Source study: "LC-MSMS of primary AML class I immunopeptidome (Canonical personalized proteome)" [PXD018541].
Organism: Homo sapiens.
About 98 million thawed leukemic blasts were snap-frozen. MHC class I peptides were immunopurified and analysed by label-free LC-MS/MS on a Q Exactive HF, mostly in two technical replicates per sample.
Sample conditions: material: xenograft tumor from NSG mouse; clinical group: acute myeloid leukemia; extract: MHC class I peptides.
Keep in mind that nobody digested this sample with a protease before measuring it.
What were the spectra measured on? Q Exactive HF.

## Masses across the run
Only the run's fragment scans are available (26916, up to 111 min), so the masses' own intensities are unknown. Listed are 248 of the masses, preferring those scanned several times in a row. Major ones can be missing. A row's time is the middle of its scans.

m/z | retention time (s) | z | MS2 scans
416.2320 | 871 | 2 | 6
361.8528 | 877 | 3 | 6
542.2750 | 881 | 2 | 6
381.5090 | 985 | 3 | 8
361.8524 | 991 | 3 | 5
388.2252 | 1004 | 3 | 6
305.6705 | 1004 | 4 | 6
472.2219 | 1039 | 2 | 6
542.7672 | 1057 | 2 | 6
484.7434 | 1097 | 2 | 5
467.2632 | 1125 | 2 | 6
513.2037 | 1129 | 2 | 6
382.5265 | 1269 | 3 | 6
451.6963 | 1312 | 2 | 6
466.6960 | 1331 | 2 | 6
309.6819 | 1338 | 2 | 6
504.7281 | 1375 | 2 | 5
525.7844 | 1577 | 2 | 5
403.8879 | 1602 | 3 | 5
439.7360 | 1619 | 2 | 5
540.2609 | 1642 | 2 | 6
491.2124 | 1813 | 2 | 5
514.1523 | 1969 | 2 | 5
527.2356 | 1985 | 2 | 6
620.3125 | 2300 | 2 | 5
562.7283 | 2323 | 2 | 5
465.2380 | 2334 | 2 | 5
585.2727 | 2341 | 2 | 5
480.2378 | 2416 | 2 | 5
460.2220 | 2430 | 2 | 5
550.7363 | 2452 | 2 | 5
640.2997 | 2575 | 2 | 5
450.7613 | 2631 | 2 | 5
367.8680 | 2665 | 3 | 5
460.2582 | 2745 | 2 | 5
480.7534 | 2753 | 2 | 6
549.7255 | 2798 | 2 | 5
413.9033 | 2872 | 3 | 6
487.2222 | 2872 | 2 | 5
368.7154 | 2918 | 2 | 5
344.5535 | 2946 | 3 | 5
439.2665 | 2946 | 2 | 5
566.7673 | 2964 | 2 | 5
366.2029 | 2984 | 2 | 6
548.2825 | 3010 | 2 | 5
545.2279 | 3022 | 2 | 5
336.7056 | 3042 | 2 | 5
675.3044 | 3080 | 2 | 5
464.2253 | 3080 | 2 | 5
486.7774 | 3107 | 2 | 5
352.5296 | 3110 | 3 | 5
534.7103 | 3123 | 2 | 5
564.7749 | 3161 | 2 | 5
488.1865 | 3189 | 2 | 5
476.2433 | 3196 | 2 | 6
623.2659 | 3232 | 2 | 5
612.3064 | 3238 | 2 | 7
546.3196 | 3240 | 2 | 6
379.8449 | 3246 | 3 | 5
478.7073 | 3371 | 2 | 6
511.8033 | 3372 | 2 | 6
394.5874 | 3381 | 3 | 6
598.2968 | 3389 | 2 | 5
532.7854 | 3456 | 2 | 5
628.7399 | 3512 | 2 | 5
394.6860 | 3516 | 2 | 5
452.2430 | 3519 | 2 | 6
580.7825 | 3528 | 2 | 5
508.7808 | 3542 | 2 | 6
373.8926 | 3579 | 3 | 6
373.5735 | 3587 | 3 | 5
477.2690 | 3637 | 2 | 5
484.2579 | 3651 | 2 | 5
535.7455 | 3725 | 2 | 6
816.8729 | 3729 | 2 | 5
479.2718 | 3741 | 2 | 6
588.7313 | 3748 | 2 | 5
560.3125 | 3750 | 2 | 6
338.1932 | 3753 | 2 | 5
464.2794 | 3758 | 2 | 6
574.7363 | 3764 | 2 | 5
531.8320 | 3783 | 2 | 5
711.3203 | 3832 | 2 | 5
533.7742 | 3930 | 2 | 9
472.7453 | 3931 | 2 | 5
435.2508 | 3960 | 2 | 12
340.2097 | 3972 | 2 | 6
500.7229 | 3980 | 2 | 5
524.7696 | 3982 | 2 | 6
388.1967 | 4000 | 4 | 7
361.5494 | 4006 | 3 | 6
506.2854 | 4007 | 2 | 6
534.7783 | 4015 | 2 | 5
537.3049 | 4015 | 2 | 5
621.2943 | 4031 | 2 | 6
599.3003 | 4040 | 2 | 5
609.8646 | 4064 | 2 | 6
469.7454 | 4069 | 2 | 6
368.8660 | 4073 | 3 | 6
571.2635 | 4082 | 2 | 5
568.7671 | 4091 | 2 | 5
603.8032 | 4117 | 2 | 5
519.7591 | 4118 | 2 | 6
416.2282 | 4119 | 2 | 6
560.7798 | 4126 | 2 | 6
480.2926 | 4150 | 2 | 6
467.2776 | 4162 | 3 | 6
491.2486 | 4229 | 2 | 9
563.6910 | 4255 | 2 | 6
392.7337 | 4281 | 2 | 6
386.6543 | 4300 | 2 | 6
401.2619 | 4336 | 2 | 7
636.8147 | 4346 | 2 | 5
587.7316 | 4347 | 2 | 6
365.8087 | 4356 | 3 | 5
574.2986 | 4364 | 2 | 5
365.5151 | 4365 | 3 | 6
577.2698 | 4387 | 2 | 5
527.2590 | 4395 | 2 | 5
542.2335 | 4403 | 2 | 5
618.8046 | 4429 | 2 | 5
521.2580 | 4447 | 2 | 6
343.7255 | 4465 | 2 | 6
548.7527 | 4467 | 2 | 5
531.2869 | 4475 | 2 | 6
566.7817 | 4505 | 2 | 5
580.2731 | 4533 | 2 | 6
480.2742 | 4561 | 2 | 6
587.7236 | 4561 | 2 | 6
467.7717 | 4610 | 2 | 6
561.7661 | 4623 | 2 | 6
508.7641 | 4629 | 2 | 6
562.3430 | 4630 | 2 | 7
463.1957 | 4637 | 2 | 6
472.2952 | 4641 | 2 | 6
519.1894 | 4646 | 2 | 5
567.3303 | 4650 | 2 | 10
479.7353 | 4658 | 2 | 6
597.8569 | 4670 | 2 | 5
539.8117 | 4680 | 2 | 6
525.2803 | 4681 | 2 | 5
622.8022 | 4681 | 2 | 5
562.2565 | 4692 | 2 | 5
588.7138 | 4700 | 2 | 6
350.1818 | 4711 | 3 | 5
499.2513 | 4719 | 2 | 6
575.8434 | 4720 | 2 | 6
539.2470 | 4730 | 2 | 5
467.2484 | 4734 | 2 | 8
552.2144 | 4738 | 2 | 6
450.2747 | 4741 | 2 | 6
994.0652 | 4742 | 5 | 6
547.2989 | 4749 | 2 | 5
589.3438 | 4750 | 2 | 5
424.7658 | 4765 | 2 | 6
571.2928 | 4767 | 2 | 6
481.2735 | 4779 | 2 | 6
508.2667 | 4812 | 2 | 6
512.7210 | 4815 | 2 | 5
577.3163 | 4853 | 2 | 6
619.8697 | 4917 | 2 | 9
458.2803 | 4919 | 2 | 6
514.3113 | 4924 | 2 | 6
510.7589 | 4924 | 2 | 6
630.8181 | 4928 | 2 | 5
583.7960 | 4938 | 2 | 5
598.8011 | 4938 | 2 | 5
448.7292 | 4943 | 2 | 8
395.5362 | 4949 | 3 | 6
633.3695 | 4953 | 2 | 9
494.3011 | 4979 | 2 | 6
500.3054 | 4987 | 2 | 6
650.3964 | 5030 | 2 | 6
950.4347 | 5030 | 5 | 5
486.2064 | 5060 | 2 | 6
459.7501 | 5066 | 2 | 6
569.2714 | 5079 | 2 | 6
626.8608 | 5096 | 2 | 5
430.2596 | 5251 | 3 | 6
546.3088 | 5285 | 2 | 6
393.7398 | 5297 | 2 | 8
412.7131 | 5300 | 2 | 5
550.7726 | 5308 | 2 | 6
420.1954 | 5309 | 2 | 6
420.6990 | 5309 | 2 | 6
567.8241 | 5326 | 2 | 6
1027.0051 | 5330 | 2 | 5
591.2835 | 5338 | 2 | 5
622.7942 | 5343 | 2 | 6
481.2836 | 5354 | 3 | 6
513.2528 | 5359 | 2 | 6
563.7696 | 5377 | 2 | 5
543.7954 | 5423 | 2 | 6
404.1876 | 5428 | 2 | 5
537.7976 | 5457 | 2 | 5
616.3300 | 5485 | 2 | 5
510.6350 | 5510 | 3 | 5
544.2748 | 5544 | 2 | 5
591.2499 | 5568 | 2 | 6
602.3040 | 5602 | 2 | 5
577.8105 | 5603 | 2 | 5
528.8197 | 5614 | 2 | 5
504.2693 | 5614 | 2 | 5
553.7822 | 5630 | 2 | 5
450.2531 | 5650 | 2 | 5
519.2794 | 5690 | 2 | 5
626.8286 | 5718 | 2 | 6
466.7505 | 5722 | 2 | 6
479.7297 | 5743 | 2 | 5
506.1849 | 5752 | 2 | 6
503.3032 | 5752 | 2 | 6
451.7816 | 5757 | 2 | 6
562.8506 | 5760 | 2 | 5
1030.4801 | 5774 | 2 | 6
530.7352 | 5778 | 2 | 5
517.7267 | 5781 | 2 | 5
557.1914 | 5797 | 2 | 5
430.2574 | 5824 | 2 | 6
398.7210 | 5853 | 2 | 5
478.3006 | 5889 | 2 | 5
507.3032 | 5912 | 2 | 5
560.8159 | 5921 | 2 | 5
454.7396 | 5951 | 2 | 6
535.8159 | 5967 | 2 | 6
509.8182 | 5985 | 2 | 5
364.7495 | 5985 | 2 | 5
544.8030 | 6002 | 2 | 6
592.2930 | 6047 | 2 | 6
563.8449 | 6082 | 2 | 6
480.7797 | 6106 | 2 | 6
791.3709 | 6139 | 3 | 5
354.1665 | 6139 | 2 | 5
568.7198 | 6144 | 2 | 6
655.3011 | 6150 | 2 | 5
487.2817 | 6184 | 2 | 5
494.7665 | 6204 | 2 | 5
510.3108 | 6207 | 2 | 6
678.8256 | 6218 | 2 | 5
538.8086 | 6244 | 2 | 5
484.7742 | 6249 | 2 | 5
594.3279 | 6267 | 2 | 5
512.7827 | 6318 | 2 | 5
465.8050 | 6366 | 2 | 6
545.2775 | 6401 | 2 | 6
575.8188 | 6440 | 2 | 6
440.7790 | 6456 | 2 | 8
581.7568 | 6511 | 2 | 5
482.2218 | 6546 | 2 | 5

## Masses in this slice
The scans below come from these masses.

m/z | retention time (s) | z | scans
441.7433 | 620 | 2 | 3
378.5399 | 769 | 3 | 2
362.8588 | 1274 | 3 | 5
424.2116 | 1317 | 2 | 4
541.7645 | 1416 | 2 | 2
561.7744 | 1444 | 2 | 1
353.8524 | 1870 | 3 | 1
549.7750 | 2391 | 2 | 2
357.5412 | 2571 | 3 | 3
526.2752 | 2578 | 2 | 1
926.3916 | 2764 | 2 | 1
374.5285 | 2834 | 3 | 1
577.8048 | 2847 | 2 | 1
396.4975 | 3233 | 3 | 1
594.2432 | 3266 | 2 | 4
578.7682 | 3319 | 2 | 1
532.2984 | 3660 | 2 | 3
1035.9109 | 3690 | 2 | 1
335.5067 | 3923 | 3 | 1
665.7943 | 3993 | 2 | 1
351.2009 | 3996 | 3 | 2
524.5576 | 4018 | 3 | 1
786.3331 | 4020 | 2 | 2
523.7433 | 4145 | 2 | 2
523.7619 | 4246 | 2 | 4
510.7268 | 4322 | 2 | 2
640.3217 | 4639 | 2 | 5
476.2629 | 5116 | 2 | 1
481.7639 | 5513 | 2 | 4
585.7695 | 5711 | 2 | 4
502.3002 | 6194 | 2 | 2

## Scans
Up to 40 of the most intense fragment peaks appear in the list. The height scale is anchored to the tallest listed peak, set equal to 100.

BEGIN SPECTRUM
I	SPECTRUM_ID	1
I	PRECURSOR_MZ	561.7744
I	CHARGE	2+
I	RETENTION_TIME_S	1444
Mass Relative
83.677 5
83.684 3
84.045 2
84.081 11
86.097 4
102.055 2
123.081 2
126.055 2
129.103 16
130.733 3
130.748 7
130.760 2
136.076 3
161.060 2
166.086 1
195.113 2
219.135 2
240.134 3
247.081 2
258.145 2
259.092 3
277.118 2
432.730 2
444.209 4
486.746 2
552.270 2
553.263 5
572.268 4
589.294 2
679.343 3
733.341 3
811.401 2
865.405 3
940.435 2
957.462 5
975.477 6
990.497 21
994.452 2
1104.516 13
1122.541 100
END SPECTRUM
Candidates:
1. KEADQKEQF, probability 0.90
Explained peaks: immonium E-H2O = 84.05, immonium K-NH3 = 84.08, immonium E = 102.06, y1 = 166.09, b2-H2O = 240.13, b2 = 258.15, y2-NH3 = 277.12, b4 = 444.21, parent-NH3(2+) = 553.26, b5 = 572.27, y5 = 679.34, b7-H2O = 811.40, y7 = 865.41, b8-NH3 = 940.44, b8 = 957.46, y8 = 994.45, parent = 1122.54

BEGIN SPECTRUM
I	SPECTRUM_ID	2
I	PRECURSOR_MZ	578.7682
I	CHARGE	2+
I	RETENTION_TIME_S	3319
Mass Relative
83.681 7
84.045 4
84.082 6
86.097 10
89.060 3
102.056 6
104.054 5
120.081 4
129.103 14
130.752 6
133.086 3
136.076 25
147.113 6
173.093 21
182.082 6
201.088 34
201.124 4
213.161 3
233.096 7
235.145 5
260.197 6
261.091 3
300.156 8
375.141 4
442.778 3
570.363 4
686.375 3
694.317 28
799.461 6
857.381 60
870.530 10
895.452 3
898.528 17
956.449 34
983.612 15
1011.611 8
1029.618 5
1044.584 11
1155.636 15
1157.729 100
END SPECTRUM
Candidates:
1. AEVYDQERF, probability 0.90
Explained peaks: immonium E-H2O = 84.05, immonium E = 102.06, immonium F = 120.08, immonium Y = 136.08, a2 = 173.09, b2 = 201.09, b3 = 300.16, y5 = 694.32, y6 = 857.38, y7 = 956.45
Probably mixed in: TRWNKIVLK [z=2] - y1 = 147.11, y2 = 260.20, b5 = 686.38, b6 = 799.46, b7 = 898.53, b8 = 1011.61

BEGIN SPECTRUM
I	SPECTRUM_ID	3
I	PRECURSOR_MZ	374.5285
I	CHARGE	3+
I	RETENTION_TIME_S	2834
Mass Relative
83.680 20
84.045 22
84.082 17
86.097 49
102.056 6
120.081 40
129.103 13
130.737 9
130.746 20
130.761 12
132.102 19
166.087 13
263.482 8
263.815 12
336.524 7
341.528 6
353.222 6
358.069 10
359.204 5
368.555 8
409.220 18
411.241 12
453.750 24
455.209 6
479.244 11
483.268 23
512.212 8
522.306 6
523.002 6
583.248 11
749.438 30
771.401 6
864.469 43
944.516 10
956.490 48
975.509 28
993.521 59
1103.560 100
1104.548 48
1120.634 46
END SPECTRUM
Candidates:
1. QEDRALRSF, probability 0.99
Explained peaks: immonium E-H2O = 84.05, immonium L/I = 86.10, immonium E = 102.06, immonium F = 120.08, y1 = 166.09, y3 = 409.22, b4-NH3 = 512.21, y4 = 522.31, b5-NH3 = 583.25, y6 = 749.44, y7 = 864.47, b8 = 956.49, y8-H2O = 975.51, y8 = 993.52

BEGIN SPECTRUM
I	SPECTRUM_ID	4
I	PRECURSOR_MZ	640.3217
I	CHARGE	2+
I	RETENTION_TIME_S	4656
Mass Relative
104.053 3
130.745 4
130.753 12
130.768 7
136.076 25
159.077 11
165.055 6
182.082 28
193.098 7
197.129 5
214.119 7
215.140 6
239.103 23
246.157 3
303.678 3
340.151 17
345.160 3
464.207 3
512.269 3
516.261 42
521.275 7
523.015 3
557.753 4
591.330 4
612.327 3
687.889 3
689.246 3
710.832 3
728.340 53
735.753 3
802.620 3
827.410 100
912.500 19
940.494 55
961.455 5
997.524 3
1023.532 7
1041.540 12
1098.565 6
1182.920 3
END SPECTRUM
Candidates:
1. RIMDPDVITGY, probability 0.99
Explained peaks: immonium M = 104.05, immonium Y = 136.08, TG internal = 159.08, y1 = 182.08, IT-H2O internal = 197.13, IT internal = 215.14, y2 = 239.10, y3 = 340.15, b9-H2O(2+) = 512.27, b4 = 516.26, b9(2+) = 521.28, b6 = 728.34, b7 = 827.41, a8 = 912.50, b8 = 940.49, b9-H2O = 1023.53, b9 = 1041.54, b10 = 1098.57

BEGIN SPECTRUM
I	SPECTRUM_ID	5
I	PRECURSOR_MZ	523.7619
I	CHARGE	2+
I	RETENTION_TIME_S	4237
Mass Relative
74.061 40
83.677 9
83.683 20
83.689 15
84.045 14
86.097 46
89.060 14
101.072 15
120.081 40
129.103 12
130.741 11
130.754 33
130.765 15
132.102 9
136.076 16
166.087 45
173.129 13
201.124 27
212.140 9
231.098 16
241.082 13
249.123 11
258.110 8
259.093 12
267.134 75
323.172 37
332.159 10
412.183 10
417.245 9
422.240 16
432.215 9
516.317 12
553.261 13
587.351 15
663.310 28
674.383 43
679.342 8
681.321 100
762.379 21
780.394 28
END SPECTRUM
Candidates:
1. QETPPQVTF, probability 0.99
Explained peaks: immonium T = 74.06, immonium E-H2O = 84.05, a1 = 101.07, immonium F = 120.08, y1 = 166.09, VT-CO internal = 173.13, VT internal = 201.12, ET internal = 231.10, b2-NH3 = 241.08, y2-H2O = 249.12, b2 = 258.11, y2 = 267.13, PPQ internal = 323.17, PPQV internal = 422.24, b5 = 553.26, b6-H2O = 663.31, b6 = 681.32, b7-H2O = 762.38, b7 = 780.39

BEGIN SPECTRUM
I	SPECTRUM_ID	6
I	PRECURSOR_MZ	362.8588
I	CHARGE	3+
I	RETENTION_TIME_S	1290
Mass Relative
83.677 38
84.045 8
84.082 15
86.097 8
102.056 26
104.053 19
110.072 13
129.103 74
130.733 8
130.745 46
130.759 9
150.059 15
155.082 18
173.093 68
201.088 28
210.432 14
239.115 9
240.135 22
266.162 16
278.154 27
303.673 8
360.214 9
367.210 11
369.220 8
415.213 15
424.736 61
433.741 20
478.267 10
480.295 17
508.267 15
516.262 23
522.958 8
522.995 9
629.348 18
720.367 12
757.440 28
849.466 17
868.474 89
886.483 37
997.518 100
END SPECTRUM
Candidates:
1. AEEKLTHKM, probability 0.99
Explained peaks: immonium E-H2O = 84.05, immonium K-NH3 = 84.08, immonium L/I = 86.10, immonium E = 102.06, immonium M = 104.05, immonium H = 110.07, y1 = 150.06, a2 = 173.09, b2 = 201.09, TH internal = 239.12, HK internal = 266.16, y2 = 278.15, THK internal = 367.21, y3 = 415.21, KLTH internal = 480.30, y8(2+) = 508.27, y4 = 516.26, y5 = 629.35, y6 = 757.44, y7-H2O = 868.47, y7 = 886.48, y8-H2O = 997.52

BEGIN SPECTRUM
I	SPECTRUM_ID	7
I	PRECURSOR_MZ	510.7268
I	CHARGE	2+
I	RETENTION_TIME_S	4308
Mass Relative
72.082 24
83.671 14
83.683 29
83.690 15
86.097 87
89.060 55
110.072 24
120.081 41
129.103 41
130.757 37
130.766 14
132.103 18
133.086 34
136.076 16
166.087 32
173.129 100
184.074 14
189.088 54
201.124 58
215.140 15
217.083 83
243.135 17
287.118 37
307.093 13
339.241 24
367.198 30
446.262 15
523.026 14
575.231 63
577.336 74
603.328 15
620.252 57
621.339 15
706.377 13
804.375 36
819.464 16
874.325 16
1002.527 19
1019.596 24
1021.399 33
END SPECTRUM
Candidates:
1. SEALGFEHM, probability 0.90
Explained peaks: immonium L/I = 86.10, immonium H = 110.07, immonium F = 120.08, a2 = 189.09, b2 = 217.08, y2 = 287.12, y5 = 620.25, y7 = 804.38
Probably mixed in: TVIEPLKGY [z=2] - b2 = 201.12, y3 = 367.20, y5 = 577.34, y6 = 706.38, y7 = 819.46

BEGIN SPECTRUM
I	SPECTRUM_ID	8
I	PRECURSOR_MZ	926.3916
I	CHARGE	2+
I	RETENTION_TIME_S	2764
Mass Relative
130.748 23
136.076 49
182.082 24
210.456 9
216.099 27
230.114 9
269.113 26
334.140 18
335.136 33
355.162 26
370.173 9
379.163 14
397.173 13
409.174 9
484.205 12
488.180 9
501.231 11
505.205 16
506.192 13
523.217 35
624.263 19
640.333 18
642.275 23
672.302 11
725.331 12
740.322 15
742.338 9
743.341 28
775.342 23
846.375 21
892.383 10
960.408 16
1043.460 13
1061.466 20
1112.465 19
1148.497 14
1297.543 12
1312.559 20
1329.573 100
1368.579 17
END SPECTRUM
Candidates:
1. STYGNPGSQGYGQASQSY, probability 0.99
Explained peaks: immonium Y = 136.08, y1 = 182.08, SQ internal = 216.10, y2 = 269.11, b3-H2O = 334.14, YGN internal = 335.14, PGSQ internal = 370.17, y3-H2O = 379.16, y3 = 397.17, b4 = 409.17, y4 = 484.21, b5-H2O = 505.21, b5-NH3 = 506.19, b5 = 523.22, y7 = 740.32, b9 = 892.38, y9 = 960.41, b11 = 1112.47, b13 = 1297.54, y13-NH3 = 1312.56, y13 = 1329.57, b14 = 1368.58

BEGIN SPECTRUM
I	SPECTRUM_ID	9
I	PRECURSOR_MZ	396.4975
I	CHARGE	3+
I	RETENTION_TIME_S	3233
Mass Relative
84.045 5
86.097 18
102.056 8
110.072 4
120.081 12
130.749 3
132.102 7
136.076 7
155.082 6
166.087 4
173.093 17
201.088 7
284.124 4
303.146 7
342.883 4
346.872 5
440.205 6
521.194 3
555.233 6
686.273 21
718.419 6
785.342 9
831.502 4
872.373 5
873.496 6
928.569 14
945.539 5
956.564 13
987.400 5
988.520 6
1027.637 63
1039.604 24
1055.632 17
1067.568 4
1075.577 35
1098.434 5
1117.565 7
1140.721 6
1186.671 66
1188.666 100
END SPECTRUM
Candidates:
1. AEDSVMDHHF, probability 0.99
Explained peaks: immonium E-H2O = 84.05, immonium E = 102.06, immonium H = 110.07, immonium F = 120.08, y1 = 166.09, a2 = 173.09, b2 = 201.09, y2 = 303.15, y3 = 440.21, y4 = 555.23, y5 = 686.27, y6 = 785.34, y7 = 872.37, y8 = 987.40, y9-H2O = 1098.43

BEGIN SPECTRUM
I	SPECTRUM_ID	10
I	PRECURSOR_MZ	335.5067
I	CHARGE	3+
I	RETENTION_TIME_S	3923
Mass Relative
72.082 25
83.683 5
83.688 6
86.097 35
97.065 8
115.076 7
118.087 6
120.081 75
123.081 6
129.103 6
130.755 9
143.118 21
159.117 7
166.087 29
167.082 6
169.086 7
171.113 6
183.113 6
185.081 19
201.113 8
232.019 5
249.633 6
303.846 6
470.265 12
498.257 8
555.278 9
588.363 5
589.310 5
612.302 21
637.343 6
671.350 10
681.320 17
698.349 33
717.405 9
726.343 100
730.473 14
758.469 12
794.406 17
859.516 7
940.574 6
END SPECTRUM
Candidates:
1. GRFHGGNLF, probability 0.99
Explained peaks: immonium L/I = 86.10, immonium F = 120.08, y1 = 166.09, b4(2+) = 249.63, a4 = 470.27, b4 = 498.26, b5 = 555.28, b6 = 612.30, a7 = 698.35, b7 = 726.34

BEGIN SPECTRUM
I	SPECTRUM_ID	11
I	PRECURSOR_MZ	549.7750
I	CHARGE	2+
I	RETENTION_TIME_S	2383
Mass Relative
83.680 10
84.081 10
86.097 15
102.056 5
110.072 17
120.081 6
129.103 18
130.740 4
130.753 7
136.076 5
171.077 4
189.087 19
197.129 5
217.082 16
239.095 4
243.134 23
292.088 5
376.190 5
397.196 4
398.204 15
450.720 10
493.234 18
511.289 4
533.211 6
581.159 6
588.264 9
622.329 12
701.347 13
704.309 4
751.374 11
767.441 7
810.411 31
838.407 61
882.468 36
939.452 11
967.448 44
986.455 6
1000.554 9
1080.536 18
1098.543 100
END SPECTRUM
Candidates:
1. SEDKQLHEL, probability 0.99
Explained peaks: immonium K-NH3 = 84.08, immonium L/I = 86.10, immonium E = 102.06, immonium H = 110.07, a2 = 189.09, b2 = 217.08, y2-H2O = 243.13, y3 = 398.20, y4 = 511.29, b5 = 588.26, b6 = 701.35, y6 = 767.44, a7 = 810.41, b7 = 838.41, y7 = 882.47, a8 = 939.45, b8 = 967.45, parent = 1098.54

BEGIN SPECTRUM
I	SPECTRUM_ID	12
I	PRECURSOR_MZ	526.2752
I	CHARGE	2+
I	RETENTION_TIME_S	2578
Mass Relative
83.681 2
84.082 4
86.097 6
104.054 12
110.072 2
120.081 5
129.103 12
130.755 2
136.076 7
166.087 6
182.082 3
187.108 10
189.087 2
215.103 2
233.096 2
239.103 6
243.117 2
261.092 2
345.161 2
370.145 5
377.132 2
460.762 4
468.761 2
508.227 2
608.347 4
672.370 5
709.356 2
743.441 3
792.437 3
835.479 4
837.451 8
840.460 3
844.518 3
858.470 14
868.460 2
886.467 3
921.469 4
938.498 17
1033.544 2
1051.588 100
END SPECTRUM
Candidates:
1. DVKDKNSVF, probability 0.90
Explained peaks: immonium K-NH3 = 84.08, immonium F = 120.08, y1 = 166.09, a2 = 187.11, b2 = 215.10, y8(2+) = 468.76, y6 = 709.36, y7 = 837.45, a8 = 858.47, b8-H2O = 868.46, b8 = 886.47

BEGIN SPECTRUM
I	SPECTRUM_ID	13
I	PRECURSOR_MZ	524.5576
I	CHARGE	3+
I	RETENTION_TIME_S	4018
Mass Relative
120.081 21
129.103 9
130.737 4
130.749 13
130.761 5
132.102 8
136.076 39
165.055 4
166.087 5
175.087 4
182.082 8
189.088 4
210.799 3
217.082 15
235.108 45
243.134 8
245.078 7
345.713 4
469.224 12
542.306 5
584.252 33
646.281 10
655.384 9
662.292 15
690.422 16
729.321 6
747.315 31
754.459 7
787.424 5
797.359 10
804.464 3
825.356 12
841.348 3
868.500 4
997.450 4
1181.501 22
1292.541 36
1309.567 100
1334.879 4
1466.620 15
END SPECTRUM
Candidates:
1. DFQRDYYDRMY, probability 0.99
Explained peaks: immonium F = 120.08, immonium Y = 136.08, y1 = 182.08, a2 = 235.11, y3 = 469.22, y4 = 584.25, y9-H2O(2+) = 646.28, b5 = 662.29, y5 = 747.32, a6 = 797.36, b6 = 825.36, y8 = 1181.50, y9-NH3 = 1292.54, y9 = 1309.57

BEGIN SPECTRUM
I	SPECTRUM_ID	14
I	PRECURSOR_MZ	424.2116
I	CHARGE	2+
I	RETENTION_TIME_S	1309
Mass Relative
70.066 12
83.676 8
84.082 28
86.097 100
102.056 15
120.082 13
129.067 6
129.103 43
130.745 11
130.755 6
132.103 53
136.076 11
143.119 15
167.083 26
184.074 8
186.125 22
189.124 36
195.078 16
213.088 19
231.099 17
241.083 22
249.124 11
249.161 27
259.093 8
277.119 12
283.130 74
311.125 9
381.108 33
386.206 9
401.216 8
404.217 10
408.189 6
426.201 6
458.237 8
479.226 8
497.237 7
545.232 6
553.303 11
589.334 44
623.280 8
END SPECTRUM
Candidates:
1. EEGKAGSGL, probability 0.99
Explained peaks: immonium K-NH3 = 84.08, immonium L/I = 86.10, a1 = 102.06, AG internal = 129.07, y1 = 132.10, GK internal = 186.13, y2 = 189.12, a2 = 231.10, b2-H2O = 241.08, b5-H2O(2+) = 249.12, b2 = 259.09, y5-H2O = 386.21, y5 = 404.22, b4-H2O = 426.20, b5-H2O = 497.24, y7 = 589.33

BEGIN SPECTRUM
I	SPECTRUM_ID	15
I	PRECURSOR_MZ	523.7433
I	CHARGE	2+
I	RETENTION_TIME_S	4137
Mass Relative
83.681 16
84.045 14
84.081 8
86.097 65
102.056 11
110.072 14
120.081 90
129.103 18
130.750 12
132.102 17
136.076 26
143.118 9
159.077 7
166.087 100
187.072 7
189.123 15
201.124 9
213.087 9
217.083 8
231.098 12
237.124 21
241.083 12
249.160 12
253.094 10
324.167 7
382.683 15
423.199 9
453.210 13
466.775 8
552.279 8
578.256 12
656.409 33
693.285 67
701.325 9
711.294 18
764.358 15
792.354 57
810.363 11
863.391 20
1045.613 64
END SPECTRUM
Candidates:
1. EESIHDVAF, probability 0.90
Explained peaks: immonium E-H2O = 84.05, immonium L/I = 86.10, a1 = 102.06, immonium H = 110.07, immonium F = 120.08, y1 = 166.09, SI internal = 201.12, ES internal = 217.08, a2 = 231.10, y2 = 237.12, b2-H2O = 241.08, HD internal = 253.09, HDVA internal = 423.20, SIHD internal = 453.21, b5-H2O = 578.26, b6-H2O = 693.29, b6 = 711.29, b7-H2O = 792.35, b7 = 810.36, b8-H2O = 863.39

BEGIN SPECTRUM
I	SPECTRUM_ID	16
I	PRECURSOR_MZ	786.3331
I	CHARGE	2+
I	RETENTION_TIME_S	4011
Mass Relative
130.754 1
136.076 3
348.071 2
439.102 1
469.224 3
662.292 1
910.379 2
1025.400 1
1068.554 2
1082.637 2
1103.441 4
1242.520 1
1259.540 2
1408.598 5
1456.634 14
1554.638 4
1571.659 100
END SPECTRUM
Candidates:
1. DFQRDYYDRMY, probability 0.99
Explained peaks: immonium Y = 136.08, y3 = 469.22, b5 = 662.29, y6 = 910.38, y7 = 1025.40, b8 = 1103.44, b9-NH3 = 1242.52, b9 = 1259.54, y10 = 1456.63, parent = 1571.66

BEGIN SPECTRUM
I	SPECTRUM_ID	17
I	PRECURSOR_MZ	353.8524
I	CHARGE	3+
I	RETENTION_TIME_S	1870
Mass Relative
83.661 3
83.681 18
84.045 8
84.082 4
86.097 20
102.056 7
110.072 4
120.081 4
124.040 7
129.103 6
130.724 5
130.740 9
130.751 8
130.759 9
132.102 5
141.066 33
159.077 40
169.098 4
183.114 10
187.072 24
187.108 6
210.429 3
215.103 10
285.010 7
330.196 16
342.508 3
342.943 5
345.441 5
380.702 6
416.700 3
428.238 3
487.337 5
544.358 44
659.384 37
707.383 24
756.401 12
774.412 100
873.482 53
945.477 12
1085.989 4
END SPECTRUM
Candidates:
1. GEVDDGARKL, probability 0.99
Explained peaks: immonium E-H2O = 84.05, immonium K-NH3 = 84.08, immonium L/I = 86.10, immonium E = 102.06, y1 = 132.10, a2 = 159.08, b2 = 187.07, VD-CO internal = 187.11, VD internal = 215.10, y6(2+) = 330.20, y8-H2O(2+) = 428.24, y4 = 487.34, y5 = 544.36, y6 = 659.38, y7-H2O = 756.40, y7 = 774.41, y8 = 873.48

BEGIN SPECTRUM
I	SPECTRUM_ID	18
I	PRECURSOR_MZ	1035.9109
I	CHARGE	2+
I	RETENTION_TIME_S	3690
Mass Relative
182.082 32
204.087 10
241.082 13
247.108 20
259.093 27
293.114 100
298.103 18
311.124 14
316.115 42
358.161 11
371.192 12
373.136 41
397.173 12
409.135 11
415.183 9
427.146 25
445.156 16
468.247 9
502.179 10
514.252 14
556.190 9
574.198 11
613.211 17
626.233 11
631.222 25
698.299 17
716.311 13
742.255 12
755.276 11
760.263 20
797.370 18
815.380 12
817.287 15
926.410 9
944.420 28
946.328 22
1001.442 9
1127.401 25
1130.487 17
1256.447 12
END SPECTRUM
Candidates:
1. EEVGVDSVEGEGEEEGEEY, probability 0.99
Explained peaks: y1 = 182.08, b2-H2O = 241.08, b2 = 259.09, y2-H2O = 293.11, EGE-H2O internal = 298.10, y2 = 311.12, EGE internal = 316.12, b3 = 358.16, VGVD internal = 371.19, EGEG internal = 373.14, b4-H2O = 397.17, b4 = 415.18, EGEE internal = 445.16, b5 = 514.25, y5 = 626.23, b7-H2O = 698.30, b7 = 716.31, y6 = 755.28, b8-H2O = 797.37, b8 = 815.38, b9-H2O = 926.41, b9 = 944.42, b10 = 1001.44, y10 = 1127.40, b11 = 1130.49, y11 = 1256.45

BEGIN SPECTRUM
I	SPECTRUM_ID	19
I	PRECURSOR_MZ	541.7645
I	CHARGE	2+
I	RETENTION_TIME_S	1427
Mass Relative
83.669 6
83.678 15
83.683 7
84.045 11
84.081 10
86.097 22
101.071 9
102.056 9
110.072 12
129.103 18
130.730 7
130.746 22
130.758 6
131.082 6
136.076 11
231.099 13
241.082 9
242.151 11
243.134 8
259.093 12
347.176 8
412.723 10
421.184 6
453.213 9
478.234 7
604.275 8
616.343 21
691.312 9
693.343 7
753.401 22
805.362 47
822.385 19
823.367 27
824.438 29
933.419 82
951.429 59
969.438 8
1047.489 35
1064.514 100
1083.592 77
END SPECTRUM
Candidates:
1. EEAHRAEQL, probability 0.99
Explained peaks: immonium E-H2O = 84.05, immonium L/I = 86.10, immonium Q = 101.07, a1 = 102.06, immonium H = 110.07, a2 = 231.10, b2-H2O = 241.08, y2-H2O = 242.15, y2-NH3 = 243.13, b2 = 259.09, y7(2+) = 412.72, y5 = 616.34, y6 = 753.40, b7-H2O = 805.36, b7 = 823.37, y7 = 824.44, b8-H2O = 933.42, b8 = 951.43

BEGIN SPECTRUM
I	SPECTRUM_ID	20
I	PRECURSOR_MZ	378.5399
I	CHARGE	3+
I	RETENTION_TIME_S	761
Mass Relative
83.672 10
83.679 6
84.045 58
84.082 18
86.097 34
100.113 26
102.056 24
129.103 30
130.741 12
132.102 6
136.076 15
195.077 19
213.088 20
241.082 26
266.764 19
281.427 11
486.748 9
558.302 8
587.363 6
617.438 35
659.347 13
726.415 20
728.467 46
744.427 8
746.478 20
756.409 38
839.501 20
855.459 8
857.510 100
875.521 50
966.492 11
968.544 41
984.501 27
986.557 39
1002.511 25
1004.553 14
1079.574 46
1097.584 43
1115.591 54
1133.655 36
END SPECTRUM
Candidates:
1. EEEETKKKL, probability 0.99
Explained peaks: immonium E-H2O = 84.05, immonium K-NH3 = 84.08, immonium L/I = 86.10, a1 = 102.06, y1 = 132.10, b2-H2O = 241.08, y5 = 617.44, y6-H2O = 728.47, y6 = 746.48, y7-H2O = 857.51, y7 = 875.52, b8-H2O = 984.50, y8-H2O = 986.56, b8 = 1002.51

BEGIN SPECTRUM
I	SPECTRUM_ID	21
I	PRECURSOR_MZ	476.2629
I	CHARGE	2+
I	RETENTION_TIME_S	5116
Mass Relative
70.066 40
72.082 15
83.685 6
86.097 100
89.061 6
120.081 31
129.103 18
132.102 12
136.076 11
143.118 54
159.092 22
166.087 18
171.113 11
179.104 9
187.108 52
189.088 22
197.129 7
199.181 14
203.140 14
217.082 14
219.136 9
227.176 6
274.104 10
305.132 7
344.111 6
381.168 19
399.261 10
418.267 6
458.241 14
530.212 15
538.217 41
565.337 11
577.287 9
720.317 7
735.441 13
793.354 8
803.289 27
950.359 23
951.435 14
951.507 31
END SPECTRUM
Candidates:
1. SEGLFSAKL, probability 0.99
Explained peaks: immonium L/I = 86.10, immonium F = 120.08, y1 = 132.10, a2 = 189.09, b2 = 217.08, b3 = 274.10, y4 = 418.27, y5 = 565.34, y7 = 735.44

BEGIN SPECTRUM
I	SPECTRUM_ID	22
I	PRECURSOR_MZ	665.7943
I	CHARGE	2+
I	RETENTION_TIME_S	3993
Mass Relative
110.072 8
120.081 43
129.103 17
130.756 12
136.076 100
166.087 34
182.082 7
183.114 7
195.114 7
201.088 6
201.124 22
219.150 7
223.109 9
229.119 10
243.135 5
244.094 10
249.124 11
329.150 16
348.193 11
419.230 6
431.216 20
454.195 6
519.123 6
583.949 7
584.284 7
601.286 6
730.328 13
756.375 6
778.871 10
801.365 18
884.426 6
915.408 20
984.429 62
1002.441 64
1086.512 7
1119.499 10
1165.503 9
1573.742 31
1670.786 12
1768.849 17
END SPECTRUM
Candidates:
1. KEIDDEANSYF, probability 0.99
Explained peaks: immonium F = 120.08, immonium Y = 136.08, y1 = 166.09, EA internal = 201.09, ID-CO internal = 201.12, ID internal = 229.12, EI internal = 243.14, y2 = 329.15, b5 = 601.29, b6 = 730.33, b7 = 801.37, b8 = 915.41, b9-H2O = 984.43, b9 = 1002.44, b10 = 1165.50

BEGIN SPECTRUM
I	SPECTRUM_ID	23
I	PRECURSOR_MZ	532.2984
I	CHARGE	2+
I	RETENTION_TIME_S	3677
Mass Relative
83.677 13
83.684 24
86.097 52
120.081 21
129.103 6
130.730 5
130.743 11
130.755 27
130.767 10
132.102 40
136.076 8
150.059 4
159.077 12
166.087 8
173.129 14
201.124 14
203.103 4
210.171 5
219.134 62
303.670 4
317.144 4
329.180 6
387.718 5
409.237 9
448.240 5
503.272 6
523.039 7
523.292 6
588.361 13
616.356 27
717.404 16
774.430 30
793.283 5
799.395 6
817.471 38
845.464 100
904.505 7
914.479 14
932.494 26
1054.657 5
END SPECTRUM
Candidates:
1. FQRAITGASL, probability 0.99
Explained peaks: immonium L/I = 86.10, immonium F = 120.08, y1 = 132.10, TG internal = 159.08, y2-H2O = 201.12, y2 = 219.13, TGAS internal = 317.14, y4-H2O = 329.18, b7(2+) = 387.72, y5 = 448.24, b4 = 503.27, parent-H2O(2+) = 523.29, a5 = 588.36, b5 = 616.36, b6 = 717.40, b7 = 774.43, a8 = 817.47, b8 = 845.46, a9 = 904.51, b9-H2O = 914.48, b9 = 932.49

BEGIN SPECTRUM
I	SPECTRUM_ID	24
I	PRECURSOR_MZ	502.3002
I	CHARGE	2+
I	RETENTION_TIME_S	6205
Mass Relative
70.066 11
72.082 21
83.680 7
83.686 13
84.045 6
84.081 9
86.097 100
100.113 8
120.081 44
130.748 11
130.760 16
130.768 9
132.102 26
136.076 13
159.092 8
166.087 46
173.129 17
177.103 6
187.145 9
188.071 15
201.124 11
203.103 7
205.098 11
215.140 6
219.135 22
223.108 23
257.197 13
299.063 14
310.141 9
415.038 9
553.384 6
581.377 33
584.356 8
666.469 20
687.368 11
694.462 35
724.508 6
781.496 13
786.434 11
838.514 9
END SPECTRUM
Candidates:
1. TRLPLISGF, probability 0.99
Explained peaks: immonium P = 70.07, immonium L/I = 86.10, immonium F = 120.08, y1 = 166.09, IS-CO internal = 173.13, IS internal = 201.12, y2-H2O = 205.10, y2 = 223.11, y3 = 310.14, a5 = 553.38, b5 = 581.38, a6 = 666.47, b6 = 694.46, b7 = 781.50, b8 = 838.51

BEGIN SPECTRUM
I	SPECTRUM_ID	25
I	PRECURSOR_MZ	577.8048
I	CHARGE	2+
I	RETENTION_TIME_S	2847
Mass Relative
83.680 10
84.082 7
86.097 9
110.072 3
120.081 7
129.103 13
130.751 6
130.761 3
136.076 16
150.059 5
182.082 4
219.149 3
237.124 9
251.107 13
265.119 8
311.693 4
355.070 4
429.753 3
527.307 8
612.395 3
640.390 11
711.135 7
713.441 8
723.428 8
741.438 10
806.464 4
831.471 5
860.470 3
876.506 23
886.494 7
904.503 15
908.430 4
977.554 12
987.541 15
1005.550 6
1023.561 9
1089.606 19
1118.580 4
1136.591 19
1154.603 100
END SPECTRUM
Candidates:
1. RQNKLTYTM, probability 0.99
Explained peaks: immonium K-NH3 = 84.08, immonium L/I = 86.10, immonium Y = 136.08, y1 = 150.06, y2 = 251.11, b5-H2O(2+) = 311.69, b4 = 527.31, a5 = 612.40, b5 = 640.39, a6 = 713.44, b6-H2O = 723.43, b6 = 741.44, a7 = 876.51, b7-H2O = 886.49, b7 = 904.50, a8 = 977.55, b8-H2O = 987.54, b8 = 1005.55, parent = 1154.60

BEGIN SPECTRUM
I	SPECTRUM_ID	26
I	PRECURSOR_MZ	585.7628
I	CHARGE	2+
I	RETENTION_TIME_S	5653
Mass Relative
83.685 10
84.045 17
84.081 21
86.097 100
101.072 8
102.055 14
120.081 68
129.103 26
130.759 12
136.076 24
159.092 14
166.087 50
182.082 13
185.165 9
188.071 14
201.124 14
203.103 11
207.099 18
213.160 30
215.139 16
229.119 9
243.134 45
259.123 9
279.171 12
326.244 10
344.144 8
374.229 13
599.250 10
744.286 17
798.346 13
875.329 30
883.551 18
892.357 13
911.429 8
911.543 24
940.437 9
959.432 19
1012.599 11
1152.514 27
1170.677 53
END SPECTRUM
Candidates:
1. QEDKMEMLF, probability 0.70
2. EIEGM(+15.99)MNALF, probability 0.05
The evidence is split between these peptides.
Explained peaks (best match): immonium E-H2O = 84.05, immonium K-NH3 = 84.08, immonium L/I = 86.10, a1 = 101.07, immonium E = 102.06, immonium F = 120.08, y1 = 166.09, y2 = 279.17, b6-NH3 = 744.29, b7-NH3 = 875.33, b7 = 892.36

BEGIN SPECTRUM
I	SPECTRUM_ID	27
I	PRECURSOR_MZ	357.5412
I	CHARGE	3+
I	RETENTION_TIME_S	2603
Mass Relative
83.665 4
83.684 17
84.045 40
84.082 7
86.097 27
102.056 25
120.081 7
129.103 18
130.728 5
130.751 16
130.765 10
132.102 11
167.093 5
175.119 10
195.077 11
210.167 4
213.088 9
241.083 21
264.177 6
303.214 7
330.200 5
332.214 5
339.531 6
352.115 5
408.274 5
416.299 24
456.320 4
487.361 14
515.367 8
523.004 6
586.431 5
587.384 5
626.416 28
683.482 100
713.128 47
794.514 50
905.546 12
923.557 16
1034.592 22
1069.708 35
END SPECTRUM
Candidates:
1. EEEPVKKVL, probability 0.99
Explained peaks: immonium E-H2O = 84.05, immonium K-NH3 = 84.08, immonium L/I = 86.10, a1 = 102.06, y1 = 132.10, b2-H2O = 241.08, y4 = 487.36, y5 = 586.43, y6 = 683.48, y7-H2O = 794.51, y8-H2O = 923.56

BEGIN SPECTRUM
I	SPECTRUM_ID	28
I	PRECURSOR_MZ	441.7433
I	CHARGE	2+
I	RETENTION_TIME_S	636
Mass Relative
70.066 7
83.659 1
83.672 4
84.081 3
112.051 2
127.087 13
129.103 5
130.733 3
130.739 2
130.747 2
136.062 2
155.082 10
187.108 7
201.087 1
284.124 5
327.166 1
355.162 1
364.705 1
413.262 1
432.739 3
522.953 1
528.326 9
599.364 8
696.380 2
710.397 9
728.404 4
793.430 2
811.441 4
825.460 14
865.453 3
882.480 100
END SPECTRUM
Candidates:
1. GPEAGRKPA, probability 0.99
Explained peaks: immonium P = 70.07, immonium K-NH3 = 84.08, a2 = 127.09, b2 = 155.08, y2 = 187.11, EA internal = 201.09, b3 = 284.12, a4 = 327.17, b4 = 355.16, y7(2+) = 364.71, AGRK internal = 413.26, parent-H2O(2+) = 432.74, y5 = 528.33, y6 = 599.36, b7 = 696.38, y7-H2O = 710.40, y7 = 728.40, b8 = 793.43, y8 = 825.46, parent = 882.48

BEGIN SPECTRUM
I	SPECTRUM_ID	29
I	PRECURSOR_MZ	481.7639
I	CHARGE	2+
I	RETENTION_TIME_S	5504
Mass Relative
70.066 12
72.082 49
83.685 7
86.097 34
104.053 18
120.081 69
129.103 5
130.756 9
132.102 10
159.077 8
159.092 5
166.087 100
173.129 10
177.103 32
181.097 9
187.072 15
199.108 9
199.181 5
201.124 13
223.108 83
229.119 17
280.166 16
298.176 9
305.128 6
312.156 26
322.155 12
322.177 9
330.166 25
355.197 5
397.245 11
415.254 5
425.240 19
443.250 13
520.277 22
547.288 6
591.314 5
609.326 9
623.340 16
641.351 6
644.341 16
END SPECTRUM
Candidates:
1. VETLPTVGF, probability 0.99
Explained peaks: immonium P = 70.07, immonium V = 72.08, immonium L/I = 86.10, immonium F = 120.08, y1 = 166.09, PT-H2O internal = 181.10, PT internal = 199.11, a2 = 201.12, y2 = 223.11, b2 = 229.12, PTV-H2O internal = 280.17, PTV internal = 298.18, b3-H2O = 312.16, y3 = 322.18, b3 = 330.17, PTVG internal = 355.20, a4 = 415.25, b4-H2O = 425.24, b4 = 443.25, y5 = 520.28, b6-H2O = 623.34, b6 = 641.35

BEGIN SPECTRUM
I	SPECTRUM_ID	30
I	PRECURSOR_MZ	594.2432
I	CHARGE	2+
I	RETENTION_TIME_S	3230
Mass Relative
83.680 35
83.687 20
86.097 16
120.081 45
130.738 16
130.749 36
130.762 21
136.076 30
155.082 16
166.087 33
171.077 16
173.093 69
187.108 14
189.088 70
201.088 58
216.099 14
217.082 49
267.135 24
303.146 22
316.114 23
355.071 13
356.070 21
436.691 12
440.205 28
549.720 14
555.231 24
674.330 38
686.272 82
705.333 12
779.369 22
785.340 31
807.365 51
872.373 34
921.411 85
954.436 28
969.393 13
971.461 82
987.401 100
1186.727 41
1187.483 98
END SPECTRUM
The same neutral mass as scan 9, in a different charge state and at about the same time. Recurring here: scan 9's y1, y2, y3, y4, y5, y6, y7 and y8.
Candidates:
1. AEDSVMDHHF, probability 0.99
Explained peaks: immonium F = 120.08, y1 = 166.09, a2 = 173.09, SV internal = 187.11, b2 = 201.09, y2 = 303.15, b3 = 316.11, y7(2+) = 436.69, y3 = 440.21, y9-H2O(2+) = 549.72, y4 = 555.23, y5 = 686.27, y6 = 785.34, y7 = 872.37, y8-H2O = 969.39, y8 = 987.40, parent = 1187.48

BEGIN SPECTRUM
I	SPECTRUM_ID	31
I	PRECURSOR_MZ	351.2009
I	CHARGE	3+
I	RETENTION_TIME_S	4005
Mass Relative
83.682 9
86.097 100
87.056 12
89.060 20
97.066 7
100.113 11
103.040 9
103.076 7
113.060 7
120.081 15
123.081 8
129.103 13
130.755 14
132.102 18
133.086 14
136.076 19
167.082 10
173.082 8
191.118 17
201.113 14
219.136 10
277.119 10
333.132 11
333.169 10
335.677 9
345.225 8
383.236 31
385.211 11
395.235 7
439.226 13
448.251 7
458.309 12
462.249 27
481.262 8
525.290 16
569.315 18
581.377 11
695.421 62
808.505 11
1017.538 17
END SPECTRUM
Candidates:
1. NELNAHIKL, probability 0.95
Explained peaks: immonium L/I = 86.10, a1 = 87.06, y1 = 132.10, y5 = 581.38, y6 = 695.42, y7 = 808.51

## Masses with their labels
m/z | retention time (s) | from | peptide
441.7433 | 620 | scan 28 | GPEAGRKPA
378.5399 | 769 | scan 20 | EEEETKKKL
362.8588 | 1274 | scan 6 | AEEKLTHKM
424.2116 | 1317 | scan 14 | EEGKAGSGL
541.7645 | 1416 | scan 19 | EEAHRAEQL
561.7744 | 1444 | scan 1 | KEADQKEQF
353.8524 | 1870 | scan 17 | GEVDDGARKL
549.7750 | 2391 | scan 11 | SEDKQLHEL
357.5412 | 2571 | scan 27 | EEEPVKKVL
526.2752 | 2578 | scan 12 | DVKDKNSVF
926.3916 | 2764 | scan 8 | STYGNPGSQGYGQASQSY
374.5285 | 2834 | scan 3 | QEDRALRSF
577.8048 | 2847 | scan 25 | RQNKLTYTM
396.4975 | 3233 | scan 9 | AEDSVMDHHF
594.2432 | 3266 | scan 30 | AEDSVMDHHF
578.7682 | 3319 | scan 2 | AEVYDQERF
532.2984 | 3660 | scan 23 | FQRAITGASL
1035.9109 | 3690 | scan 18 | EEVGVDSVEGEGEEEGEEY
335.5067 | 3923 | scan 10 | GRFHGGNLF
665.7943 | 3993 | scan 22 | KEIDDEANSYF
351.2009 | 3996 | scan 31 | NELNAHIKL
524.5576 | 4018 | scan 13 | DFQRDYYDRMY
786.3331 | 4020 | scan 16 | DFQRDYYDRMY
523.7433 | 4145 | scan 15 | EESIHDVAF
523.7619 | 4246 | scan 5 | QETPPQVTF
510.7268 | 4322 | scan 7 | SEALGFEHM
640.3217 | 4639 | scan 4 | RIMDPDVITGY
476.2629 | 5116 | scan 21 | SEGLFSAKL
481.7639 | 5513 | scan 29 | VETLPTVGF
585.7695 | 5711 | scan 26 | QEDKMEMLF (uncertain)
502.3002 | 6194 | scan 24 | TRLPLISGF